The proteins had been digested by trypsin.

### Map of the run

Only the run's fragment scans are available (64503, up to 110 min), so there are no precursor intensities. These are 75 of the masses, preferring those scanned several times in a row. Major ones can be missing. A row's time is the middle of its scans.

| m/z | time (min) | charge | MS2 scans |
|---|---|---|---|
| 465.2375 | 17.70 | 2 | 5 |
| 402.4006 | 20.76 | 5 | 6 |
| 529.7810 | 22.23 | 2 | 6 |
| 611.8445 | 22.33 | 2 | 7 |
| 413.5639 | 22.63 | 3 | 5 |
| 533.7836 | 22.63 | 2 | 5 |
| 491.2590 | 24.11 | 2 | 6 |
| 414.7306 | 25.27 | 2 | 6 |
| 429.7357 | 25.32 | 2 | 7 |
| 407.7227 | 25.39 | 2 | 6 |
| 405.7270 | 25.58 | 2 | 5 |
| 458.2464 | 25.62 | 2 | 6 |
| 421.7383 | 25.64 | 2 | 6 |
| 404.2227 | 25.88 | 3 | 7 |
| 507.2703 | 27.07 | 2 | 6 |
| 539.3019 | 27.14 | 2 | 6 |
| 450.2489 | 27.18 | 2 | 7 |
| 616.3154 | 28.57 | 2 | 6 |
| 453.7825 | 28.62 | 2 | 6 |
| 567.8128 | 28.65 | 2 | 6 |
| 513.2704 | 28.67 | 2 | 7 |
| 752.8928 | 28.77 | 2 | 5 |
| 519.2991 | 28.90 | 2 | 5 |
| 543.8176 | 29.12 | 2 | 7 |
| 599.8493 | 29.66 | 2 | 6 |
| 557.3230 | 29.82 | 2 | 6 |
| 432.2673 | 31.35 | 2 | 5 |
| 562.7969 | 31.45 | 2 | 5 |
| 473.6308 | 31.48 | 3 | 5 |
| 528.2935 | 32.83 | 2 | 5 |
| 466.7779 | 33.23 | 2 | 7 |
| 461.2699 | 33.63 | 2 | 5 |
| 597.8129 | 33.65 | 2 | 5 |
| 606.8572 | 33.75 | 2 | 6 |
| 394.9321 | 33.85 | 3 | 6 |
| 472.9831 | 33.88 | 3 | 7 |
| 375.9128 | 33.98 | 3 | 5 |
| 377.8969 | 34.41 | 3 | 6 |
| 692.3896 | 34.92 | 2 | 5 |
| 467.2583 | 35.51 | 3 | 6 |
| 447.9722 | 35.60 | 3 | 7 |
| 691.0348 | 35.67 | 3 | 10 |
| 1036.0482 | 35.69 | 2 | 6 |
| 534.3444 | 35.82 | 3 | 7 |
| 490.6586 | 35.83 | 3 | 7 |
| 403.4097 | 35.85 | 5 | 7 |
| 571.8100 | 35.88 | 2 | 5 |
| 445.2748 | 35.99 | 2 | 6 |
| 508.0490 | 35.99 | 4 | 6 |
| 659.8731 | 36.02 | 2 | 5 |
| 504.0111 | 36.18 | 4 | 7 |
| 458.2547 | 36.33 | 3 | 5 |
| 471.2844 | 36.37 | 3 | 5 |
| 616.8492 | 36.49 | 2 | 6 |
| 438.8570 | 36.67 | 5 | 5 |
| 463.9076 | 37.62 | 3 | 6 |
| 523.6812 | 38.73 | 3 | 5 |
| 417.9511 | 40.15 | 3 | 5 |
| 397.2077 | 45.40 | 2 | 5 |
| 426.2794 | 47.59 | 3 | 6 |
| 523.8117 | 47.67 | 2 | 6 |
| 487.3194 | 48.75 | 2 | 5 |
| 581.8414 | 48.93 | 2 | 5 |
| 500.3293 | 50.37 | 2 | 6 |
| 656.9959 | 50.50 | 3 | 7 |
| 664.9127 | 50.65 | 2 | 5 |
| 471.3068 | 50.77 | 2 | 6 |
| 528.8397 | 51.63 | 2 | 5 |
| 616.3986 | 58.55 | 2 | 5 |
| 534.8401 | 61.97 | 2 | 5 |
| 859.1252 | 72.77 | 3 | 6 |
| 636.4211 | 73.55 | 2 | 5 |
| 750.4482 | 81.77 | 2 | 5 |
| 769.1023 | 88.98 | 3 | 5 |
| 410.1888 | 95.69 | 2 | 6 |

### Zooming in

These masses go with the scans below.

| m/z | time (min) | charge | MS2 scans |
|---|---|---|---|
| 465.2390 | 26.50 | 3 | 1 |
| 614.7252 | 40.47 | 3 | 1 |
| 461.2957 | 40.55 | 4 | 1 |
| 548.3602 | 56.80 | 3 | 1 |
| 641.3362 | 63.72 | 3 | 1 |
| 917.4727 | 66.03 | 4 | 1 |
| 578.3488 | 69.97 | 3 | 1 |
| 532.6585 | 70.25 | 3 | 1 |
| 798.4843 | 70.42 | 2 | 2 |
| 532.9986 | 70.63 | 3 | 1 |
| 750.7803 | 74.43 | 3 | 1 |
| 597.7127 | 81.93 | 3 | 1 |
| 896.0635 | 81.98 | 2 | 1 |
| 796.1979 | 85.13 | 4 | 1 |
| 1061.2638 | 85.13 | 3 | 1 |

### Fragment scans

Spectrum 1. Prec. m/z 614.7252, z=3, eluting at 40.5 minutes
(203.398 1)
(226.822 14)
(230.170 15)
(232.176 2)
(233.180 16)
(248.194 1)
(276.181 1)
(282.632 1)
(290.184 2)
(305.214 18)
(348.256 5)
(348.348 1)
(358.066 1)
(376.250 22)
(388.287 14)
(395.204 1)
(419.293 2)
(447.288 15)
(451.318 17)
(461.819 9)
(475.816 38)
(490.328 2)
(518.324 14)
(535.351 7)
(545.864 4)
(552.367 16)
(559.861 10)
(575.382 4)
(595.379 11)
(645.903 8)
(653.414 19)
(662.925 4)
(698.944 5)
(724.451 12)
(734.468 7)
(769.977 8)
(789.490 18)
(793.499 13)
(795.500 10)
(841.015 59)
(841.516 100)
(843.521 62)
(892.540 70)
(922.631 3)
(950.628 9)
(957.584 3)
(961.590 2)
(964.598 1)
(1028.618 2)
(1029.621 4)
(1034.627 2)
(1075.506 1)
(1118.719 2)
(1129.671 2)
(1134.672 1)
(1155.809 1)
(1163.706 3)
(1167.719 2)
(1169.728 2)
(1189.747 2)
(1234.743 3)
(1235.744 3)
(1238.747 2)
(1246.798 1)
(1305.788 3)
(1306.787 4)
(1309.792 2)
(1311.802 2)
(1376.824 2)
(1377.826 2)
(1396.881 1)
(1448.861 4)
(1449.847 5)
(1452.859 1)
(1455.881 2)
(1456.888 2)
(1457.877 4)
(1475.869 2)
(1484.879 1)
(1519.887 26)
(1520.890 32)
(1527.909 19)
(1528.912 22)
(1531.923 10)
Best match: [+304.2071]-AAAK[+304.2071]PAATTK[+304.2071], almost certain
Peak identities:
- whole tag, 305.21
- a1, 348.26
- b1, 376.25
- a2, 419.29
- b2, 447.29
- y1, 451.32
- b4++, 475.82
- a3, 490.33
- b3, 518.32
- y2, 552.37
- b6++, 559.86
- int. AAK[+304.2071], 575.38
- b7++, 595.38
- b8++, 645.90
- y3, 653.41
- y7++, 662.93
- y4, 724.45
- y6, 892.54
- a4, 922.63
- b4, 950.63
- b6, 1118.72
- b7, 1189.75

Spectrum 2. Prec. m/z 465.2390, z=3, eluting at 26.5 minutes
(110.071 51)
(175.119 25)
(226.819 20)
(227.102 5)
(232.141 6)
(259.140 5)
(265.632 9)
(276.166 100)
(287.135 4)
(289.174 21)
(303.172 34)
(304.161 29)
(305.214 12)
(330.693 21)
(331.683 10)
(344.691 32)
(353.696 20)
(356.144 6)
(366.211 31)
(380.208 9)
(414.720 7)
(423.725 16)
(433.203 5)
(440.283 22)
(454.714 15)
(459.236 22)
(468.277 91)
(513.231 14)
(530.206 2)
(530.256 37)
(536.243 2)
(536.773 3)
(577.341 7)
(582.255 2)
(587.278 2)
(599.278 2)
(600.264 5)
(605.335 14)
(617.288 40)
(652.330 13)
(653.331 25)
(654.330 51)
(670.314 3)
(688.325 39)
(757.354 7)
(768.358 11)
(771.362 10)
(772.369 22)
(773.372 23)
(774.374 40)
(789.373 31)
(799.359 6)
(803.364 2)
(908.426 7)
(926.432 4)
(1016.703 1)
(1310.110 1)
Best match: [+304.2071]-YHTASPEER, almost certain
Peak identities:
- imm H, 110.07
- y1, 175.12
- int. PE, 227.10
- y4++, 265.63
- y2-NH3, 287.14
- b2++, 303.17
- y2, 304.16
- whole tag, 305.21
- b3-H2O++, 344.69
- b3++, 353.70
- int. PEE, 356.14
- b4-H2O++, 380.21
- b5-H2O++, 423.73
- y3, 433.20
- a1, 440.28
- y8-H2O++, 454.71
- precursor-H2O+++, 459.24
- b1, 468.28
- y4-NH3, 513.23
- y4, 530.26
- b7-H2O++, 536.77
- a2, 577.34
- y5-H2O, 599.28
- y5-NH3, 600.26
- b2, 605.34
- y5, 617.29
- y6-H2O, 670.31
- y6, 688.33
- y7-H2O, 771.36
- y7, 789.37
- y8-H2O, 908.43
- y8, 926.43

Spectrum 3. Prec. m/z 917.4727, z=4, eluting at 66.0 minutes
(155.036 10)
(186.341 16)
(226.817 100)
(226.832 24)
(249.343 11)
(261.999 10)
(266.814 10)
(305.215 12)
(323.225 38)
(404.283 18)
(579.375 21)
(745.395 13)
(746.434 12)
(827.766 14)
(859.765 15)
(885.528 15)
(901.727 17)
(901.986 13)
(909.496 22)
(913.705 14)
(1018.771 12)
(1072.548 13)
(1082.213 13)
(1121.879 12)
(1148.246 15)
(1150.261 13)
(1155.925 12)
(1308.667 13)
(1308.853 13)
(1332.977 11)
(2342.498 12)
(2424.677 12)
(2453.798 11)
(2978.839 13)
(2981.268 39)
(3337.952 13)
Best match: unknown

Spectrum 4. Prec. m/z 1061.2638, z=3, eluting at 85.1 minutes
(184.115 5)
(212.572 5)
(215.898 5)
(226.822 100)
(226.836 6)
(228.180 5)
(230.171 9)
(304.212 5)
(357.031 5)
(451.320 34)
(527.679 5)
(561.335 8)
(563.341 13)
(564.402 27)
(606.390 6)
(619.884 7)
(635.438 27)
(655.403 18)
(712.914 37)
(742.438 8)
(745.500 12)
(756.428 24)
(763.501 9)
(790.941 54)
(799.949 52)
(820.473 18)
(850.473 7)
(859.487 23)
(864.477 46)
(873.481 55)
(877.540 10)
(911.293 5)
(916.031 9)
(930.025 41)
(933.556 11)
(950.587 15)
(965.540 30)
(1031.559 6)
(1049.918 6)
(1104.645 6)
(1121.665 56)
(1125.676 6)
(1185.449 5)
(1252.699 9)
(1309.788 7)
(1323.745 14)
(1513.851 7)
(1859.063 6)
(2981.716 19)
Best match: [+304.2071]-K[+304.2071]TSAELADSSFIAMPFNQALK[+304.2071], almost certain
Peak identities:
- y1, 451.32
- y7++, 561.34
- b5++, 563.34
- y2, 564.40
- b6++, 619.88
- y3, 635.44
- b7++, 655.40
- b8++, 712.91
- b9++, 756.43
- y4, 763.50
- b10-H2O++, 790.94
- b10++, 799.95
- b11-H2O++, 864.48
- b11++, 873.48
- y5, 877.54
- b12++, 930.03
- b13++, 965.54
- y7-NH3, 1104.65
- y7, 1121.67
- b5, 1125.68
- y8, 1252.70
- b7, 1309.79
- y9, 1323.75
- b12, 1859.06

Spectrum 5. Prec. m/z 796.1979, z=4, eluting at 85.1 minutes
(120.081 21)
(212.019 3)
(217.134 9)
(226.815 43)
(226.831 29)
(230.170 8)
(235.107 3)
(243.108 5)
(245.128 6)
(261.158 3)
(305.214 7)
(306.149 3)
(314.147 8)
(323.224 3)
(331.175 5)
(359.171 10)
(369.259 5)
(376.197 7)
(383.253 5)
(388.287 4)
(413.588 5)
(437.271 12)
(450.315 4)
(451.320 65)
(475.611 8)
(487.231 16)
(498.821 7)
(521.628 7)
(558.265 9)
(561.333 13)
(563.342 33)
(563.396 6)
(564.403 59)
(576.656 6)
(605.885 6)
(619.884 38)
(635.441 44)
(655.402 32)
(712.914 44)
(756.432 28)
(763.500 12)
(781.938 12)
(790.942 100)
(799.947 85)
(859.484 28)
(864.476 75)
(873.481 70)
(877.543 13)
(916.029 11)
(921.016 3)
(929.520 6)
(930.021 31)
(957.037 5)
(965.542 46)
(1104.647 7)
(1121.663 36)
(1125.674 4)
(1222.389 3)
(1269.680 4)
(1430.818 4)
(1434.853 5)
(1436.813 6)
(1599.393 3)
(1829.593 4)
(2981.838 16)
Same neutral mass as scan 4, in a different charge state and at about the same time. The peaks in common include that scan's b13++, y1, y2, y3, y4, y5, y7 and y7++.
Best match: [+304.2071]-K[+304.2071]TSAELADSSFIAMPFNQALK[+304.2071], almost certain
Peak identities:
- imm F, 120.08
- int. PF-CO, 217.13
- int. SF, 235.11
- int. NQ, 243.11
- int. PF, 245.13
- int. FI, 261.16
- whole tag, 305.21
- int. NQA, 314.15
- int. PFN, 359.17
- b1++, 369.26
- y1, 451.32
- int. PFNQ, 487.23
- b4++, 498.82
- int. PFNQA, 558.27
- y7++, 561.33
- b5++, 563.34
- y2, 564.40
- b6++, 619.88
- y3, 635.44
- b7++, 655.40
- b8++, 712.91
- b9++, 756.43
- y4, 763.50
- b10-H2O++, 790.94
- b10++, 799.95
- b11-H2O++, 864.48
- b11++, 873.48
- y5, 877.54
- b12-H2O++, 921.02
- b12++, 930.02
- b13-NH3++, 957.04
- b13++, 965.54
- y7, 1121.66
- b5, 1125.67
- y10, 1436.81

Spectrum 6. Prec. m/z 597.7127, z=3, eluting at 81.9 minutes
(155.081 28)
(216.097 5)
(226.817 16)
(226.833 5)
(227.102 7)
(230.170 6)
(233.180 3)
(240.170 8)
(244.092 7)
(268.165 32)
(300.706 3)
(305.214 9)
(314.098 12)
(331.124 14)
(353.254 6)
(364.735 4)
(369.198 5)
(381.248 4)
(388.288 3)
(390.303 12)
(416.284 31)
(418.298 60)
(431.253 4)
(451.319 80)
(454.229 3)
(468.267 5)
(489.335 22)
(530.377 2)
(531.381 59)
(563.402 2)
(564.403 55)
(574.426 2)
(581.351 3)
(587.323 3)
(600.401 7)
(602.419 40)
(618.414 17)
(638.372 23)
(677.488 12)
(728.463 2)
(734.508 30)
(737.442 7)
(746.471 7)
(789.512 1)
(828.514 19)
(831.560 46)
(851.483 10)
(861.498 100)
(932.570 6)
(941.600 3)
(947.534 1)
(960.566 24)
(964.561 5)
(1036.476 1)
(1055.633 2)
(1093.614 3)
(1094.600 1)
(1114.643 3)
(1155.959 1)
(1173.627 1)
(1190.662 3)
Best match: [+304.2071]-IISQDVPGLLK[+304.2071], almost certain
Peak identities:
- int. PG, 155.08
- int. SQ, 216.10
- int. QD, 244.09
- int. PGL, 268.17
- whole tag, 305.21
- int. SQD, 331.12
- int. PGLL, 381.25
- a1, 390.30
- y5++, 416.28
- b1, 418.30
- y1, 451.32
- b2, 531.38
- y2, 564.40
- b3-H2O, 600.40
- b3, 618.41
- y3, 677.49
- b4-H2O, 728.46
- y4, 734.51
- b4, 746.47
- y5, 831.56
- b5, 861.50
- a6, 932.57
- b6, 960.57
- b8, 1114.64
Probably mixed in: [+304.2071]-LALPELNVGLVHGR (3+), giving y3 369.20, y4 468.27, b2 489.34, y5 581.35, b3 602.42, y6 638.37, y7 737.44, b5 828.51, y8 851.48, b6 941.60, y9 964.56, b7 1055.63, y10 1093.61, y11 1190.66

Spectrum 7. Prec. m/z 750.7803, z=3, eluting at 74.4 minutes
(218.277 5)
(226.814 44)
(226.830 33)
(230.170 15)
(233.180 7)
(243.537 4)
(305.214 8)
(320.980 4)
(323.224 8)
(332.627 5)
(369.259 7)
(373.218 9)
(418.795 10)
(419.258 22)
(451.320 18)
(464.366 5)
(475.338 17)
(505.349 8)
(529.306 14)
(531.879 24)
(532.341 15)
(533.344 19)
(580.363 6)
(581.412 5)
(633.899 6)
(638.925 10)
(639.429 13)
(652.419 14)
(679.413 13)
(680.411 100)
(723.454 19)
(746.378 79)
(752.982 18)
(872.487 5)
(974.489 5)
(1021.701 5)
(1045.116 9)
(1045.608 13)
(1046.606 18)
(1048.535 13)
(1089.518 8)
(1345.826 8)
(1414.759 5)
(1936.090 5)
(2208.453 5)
Best match: [+304.2071]-K[+304.2071]VLLVDLDPQSSATR, almost certain
Peak identities:
- whole tag, 305.21
- b1++, 369.26
- b2++, 418.80
- b3++, 475.34
- b4++, 531.88
- b5++, 581.41
- b6++, 638.93
- b6++ isotope, 639.43
- y7, 746.38
- b8++, 752.98
- y9, 974.49
- y10, 1089.52
- y13, 1414.76

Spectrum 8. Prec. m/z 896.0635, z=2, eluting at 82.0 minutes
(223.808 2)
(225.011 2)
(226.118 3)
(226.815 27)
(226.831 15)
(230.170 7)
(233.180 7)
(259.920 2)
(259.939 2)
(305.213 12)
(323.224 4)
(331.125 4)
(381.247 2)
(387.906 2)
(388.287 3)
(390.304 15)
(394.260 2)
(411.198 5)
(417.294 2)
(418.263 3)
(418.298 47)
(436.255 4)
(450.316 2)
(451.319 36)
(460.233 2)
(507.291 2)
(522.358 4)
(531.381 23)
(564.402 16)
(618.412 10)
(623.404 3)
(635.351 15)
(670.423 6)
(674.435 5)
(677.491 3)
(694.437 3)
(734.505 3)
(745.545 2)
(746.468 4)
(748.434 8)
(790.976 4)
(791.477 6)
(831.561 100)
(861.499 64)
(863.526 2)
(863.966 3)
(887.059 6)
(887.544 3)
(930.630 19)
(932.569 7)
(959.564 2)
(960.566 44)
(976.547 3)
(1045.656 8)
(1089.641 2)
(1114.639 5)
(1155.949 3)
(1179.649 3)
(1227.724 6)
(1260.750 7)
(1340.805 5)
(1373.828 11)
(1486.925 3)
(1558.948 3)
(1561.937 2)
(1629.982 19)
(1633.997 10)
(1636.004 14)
The same neutral mass as scan 6, in a different charge state and at about the same time. Shared peaks include scan 6's b5, b6, b8, y1, y2, y3, y4 and y5.
Best match: [+304.2071]-IISQDVPGLLK[+304.2071], almost certain
Peak identities:
- whole tag, 305.21
- int. SQD, 331.13
- int. PGLL, 381.25
- a1, 390.30
- b1, 418.30
- y1, 451.32
- b2, 531.38
- y2, 564.40
- b3, 618.41
- y3, 677.49
- y4, 734.51
- b4, 746.47
- y5, 831.56
- b5, 861.50
- precursor-H2O++, 887.06
- precursor-NH3++, 887.54
- y6, 930.63
- a6, 932.57
- b6, 960.57
- y7, 1045.66
- b8, 1114.64
- b9, 1227.72
- y9, 1260.75
- b10, 1340.81
- y10, 1373.83

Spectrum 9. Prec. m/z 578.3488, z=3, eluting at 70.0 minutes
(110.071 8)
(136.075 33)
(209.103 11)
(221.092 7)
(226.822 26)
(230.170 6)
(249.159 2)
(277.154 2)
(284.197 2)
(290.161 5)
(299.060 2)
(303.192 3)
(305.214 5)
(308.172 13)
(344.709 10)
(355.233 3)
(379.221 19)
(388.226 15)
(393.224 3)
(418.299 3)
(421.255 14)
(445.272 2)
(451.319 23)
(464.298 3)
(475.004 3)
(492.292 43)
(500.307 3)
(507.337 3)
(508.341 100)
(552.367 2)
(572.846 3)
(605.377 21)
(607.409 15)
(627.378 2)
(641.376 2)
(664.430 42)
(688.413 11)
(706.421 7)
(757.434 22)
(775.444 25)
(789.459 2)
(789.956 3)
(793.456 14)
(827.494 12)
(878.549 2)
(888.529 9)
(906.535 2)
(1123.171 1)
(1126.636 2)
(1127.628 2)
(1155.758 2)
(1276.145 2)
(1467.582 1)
Best match: HAVIALTSIYGVGK[+304.2071], almost certain
Peak identities:
- imm H, 110.07
- imm Y, 136.08
- b2, 209.10
- int. YG, 221.09
- int. IY-CO, 249.16
- int. IY, 277.15
- int. AVI, 284.20
- b3-H2O, 290.16
- b6++, 303.19
- whole tag, 305.21
- b3, 308.17
- b7-H2O++, 344.71
- int. AVIA, 355.23
- b8-H2O++, 388.23
- b4, 421.26
- y1, 451.32
- a5, 464.30
- b5, 492.29
- y2, 508.34
- b6, 605.38
- y3, 607.41
- y4, 664.43
- b7-H2O, 688.41
- b7, 706.42
- b8-H2O, 775.44
- b8, 793.46
- y5, 827.49
- a9, 878.55
- b9-H2O, 888.53
- b9, 906.54

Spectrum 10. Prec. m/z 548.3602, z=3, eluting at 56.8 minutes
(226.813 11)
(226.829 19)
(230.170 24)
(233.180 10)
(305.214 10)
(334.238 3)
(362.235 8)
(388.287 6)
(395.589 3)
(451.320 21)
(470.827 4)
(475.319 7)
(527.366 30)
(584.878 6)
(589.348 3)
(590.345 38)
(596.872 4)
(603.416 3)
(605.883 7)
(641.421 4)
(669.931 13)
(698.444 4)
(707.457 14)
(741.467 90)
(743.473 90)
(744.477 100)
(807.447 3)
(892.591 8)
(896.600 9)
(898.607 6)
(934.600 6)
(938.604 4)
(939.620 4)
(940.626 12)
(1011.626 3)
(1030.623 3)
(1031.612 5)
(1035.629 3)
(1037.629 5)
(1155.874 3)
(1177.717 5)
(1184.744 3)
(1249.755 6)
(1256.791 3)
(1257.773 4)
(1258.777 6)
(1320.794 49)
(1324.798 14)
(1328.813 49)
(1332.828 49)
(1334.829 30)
Best match: [+304.2071]-GLDLGK[+304.2071]K[+304.2071], almost certain
Peak identities:
- whole tag, 305.21
- a1, 334.24
- b1, 362.24
- y1, 451.32
- y3++, 470.83
- b2, 475.32
- y4++, 527.37
- y5++, 584.88
- b3, 590.35
- y6++, 641.42

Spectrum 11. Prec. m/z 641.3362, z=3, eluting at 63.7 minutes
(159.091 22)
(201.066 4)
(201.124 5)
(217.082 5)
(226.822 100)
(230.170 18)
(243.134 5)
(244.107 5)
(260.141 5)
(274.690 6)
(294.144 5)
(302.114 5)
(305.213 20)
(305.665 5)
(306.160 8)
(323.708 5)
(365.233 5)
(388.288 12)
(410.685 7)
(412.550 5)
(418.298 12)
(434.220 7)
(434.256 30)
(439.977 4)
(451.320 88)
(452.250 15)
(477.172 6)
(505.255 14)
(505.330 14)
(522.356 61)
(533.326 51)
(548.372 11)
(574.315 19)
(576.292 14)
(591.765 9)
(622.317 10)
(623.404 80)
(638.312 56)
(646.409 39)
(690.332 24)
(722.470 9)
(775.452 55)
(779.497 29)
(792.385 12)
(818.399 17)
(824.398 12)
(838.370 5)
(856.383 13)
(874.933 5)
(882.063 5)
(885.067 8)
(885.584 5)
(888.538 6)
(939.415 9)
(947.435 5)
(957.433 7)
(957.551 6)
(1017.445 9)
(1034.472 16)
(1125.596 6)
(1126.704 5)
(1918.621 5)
Best match: [+304.2071]-EVIELSEQNAAQMR, almost certain
Peak identities:
- whole tag, 305.21
- y2, 306.16
- y3, 434.22
- b1, 434.26
- y4, 505.26
- a2, 505.33
- b2, 533.33
- y5, 576.29
- b3, 646.41
- y6, 690.33
- b4, 775.45
- y7, 818.40
- b5, 888.54
- y8, 947.44
- b6-H2O, 957.55
- y9-NH3, 1017.45
- y9, 1034.47

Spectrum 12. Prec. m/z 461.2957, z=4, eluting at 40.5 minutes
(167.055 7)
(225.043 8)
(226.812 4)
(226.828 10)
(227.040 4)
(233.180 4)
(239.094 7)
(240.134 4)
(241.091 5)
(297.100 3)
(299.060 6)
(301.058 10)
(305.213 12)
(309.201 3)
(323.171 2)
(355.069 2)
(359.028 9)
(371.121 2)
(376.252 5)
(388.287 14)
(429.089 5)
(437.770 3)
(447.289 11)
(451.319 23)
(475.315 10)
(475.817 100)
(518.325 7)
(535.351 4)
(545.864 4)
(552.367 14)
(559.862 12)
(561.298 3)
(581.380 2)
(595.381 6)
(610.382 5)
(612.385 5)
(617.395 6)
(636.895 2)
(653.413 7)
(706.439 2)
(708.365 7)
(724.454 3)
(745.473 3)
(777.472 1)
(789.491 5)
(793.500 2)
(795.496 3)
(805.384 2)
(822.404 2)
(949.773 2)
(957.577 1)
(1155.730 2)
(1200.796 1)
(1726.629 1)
Same neutral mass as scan 1, in a different charge state and at about the same time. The peaks in common include that scan's b3, b4++, b6++, b7++, y1, y2, y3 and y4.
Best match: [+304.2071]-AAAK[+304.2071]PAATTK[+304.2071], almost certain
Peak identities:
- int. PAA, 240.13
- whole tag, 305.21
- b1, 376.25
- y6-H2O++, 437.77
- b2, 447.29
- y1, 451.32
- b4++, 475.82
- b3, 518.33
- y2, 552.37
- b6++, 559.86
- b7++, 595.38
- b8-H2O++, 636.90
- y3, 653.41
- y4-H2O, 706.44
- y4, 724.45
- y5-H2O, 777.47
- y5, 795.50

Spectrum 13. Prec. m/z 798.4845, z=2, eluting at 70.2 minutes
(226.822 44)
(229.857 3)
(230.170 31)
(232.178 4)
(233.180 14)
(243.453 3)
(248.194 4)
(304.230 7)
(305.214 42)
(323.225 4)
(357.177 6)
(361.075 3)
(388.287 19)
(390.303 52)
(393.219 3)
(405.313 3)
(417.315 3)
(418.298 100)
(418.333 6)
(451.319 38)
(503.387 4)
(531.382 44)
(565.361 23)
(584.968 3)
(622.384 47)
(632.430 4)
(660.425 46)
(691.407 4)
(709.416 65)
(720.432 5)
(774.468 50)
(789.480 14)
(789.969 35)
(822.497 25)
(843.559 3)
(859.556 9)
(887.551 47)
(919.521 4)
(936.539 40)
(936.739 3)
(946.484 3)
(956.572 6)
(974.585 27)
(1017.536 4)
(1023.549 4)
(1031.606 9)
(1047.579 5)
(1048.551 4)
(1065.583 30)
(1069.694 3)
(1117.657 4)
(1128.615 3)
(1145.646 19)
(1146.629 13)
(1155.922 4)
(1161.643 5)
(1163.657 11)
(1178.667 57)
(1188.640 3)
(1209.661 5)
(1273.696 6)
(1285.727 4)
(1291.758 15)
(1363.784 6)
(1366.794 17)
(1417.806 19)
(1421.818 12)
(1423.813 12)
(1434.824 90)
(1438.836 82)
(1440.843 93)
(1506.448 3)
Best match: [+304.2071]-ILENLSGNK[+304.2071], almost certain
Peak identities:
- whole tag, 305.21
- int. LEN, 357.18
- a1, 390.30
- b1, 418.30
- y1, 451.32
- a2, 503.39
- b2, 531.38
- y2, 565.36
- y3, 622.38
- a3, 632.43
- b3, 660.43
- y4-H2O, 691.41
- y4, 709.42
- b4, 774.47
- precursor-H2O++, 789.48
- precursor-NH3++, 789.97
- y5, 822.50
- a5, 859.56
- b5, 887.55
- y6-NH3, 919.52
- y6, 936.54
- b6-H2O, 956.57
- b6, 974.59
- b7, 1031.61
- y7-H2O, 1047.58
- y7-NH3, 1048.55
- y7, 1065.58
- a8, 1117.66
- b8-NH3, 1128.62
- b8, 1145.65
- y8-NH3, 1161.64
- y8, 1178.67

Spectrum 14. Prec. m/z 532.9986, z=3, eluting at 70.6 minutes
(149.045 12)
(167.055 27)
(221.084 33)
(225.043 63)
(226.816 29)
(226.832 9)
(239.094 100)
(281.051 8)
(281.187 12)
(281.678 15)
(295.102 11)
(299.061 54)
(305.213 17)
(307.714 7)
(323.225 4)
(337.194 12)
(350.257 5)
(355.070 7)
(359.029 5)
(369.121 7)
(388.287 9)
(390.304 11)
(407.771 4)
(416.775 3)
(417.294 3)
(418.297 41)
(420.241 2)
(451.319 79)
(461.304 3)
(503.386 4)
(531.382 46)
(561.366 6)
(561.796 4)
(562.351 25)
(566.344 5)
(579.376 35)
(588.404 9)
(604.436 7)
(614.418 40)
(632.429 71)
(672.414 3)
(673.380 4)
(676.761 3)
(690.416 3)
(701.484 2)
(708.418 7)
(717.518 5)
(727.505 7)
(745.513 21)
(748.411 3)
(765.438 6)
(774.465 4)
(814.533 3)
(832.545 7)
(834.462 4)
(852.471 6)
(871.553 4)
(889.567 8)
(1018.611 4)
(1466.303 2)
Best match: [+304.2071]-LLTLSGEQK[+304.2071], almost certain
Peak identities:
- y2-NH3++, 281.68
- whole tag, 305.21
- a1, 390.30
- b1, 418.30
- y1, 451.32
- a2, 503.39
- b2, 531.38
- y2-H2O, 561.37
- y2-NH3, 562.35
- y2, 579.38
- a3, 604.44
- b3-H2O, 614.42
- b3, 632.43
- y3-H2O, 690.42
- y3, 708.42
- a4, 717.52
- b4-H2O, 727.51
- b4, 745.51
- y4-NH3, 748.41
- y4, 765.44
- b5-H2O, 814.53
- b5, 832.55
- y5-H2O, 834.46
- y5, 852.47
- b6-H2O, 871.55
- b6, 889.57
- b7, 1018.61

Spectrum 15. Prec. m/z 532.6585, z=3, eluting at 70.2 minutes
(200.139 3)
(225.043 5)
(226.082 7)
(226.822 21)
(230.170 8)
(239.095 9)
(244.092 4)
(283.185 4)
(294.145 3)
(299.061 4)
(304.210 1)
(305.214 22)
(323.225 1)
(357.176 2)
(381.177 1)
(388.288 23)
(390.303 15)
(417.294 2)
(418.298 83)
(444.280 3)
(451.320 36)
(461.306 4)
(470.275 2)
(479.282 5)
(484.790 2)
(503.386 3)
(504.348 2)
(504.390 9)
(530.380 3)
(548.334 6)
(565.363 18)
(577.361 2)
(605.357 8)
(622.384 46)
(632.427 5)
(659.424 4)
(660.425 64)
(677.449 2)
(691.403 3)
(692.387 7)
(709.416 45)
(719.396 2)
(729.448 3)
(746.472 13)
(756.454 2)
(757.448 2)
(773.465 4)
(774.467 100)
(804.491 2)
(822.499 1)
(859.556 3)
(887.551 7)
Same neutral mass as scan 13, at another charge and at about the same time. The peaks in common include that scan's b3, b4, b5, y1, y2, y3, y4 and y5.
Best match: [+304.2071]-ILENLSGNK[+304.2071], almost certain
Peak identities:
- int. EN-H2O, 226.08
- int. EN, 244.09
- y2++, 283.19
- whole tag, 305.21
- int. LEN, 357.18
- a1, 390.30
- b1, 418.30
- y1, 451.32
- a2, 503.39
- y2-NH3, 548.33
- y2, 565.36
- y3-NH3, 605.36
- y3, 622.38
- a3, 632.43
- b3, 660.43
- y4-H2O, 691.40
- y4-NH3, 692.39
- y4, 709.42
- a4, 746.47
- b4-H2O, 756.45
- b4-NH3, 757.45
- b4, 774.47
- y5-H2O, 804.49
- y5, 822.50
- a5, 859.56
- b5, 887.55

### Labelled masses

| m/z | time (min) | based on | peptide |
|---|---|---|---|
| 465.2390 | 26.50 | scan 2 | [+304.2071]-YHTASPEER |
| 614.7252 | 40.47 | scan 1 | [+304.2071]-AAAK[+304.2071]PAATTK[+304.2071] |
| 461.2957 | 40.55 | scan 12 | [+304.2071]-AAAK[+304.2071]PAATTK[+304.2071] |
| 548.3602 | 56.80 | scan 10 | [+304.2071]-GLDLGK[+304.2071]K[+304.2071] |
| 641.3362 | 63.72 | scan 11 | [+304.2071]-EVIELSEQNAAQMR |
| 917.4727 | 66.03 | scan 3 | not assigned |
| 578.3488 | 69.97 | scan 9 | HAVIALTSIYGVGK[+304.2071] |
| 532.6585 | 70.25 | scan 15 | [+304.2071]-ILENLSGNK[+304.2071] |
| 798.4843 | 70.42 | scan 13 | [+304.2071]-ILENLSGNK[+304.2071] |
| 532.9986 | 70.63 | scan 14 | [+304.2071]-LLTLSGEQK[+304.2071] |
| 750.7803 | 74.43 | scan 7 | [+304.2071]-K[+304.2071]VLLVDLDPQSSATR |
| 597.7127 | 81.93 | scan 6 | [+304.2071]-IISQDVPGLLK[+304.2071] |
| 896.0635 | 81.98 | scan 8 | [+304.2071]-IISQDVPGLLK[+304.2071] |
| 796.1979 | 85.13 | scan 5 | [+304.2071]-K[+304.2071]TSAELADSSFIAMPFNQALK[+304.2071] |
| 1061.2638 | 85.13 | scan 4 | [+304.2071]-K[+304.2071]TSAELADSSFIAMPFNQALK[+304.2071] |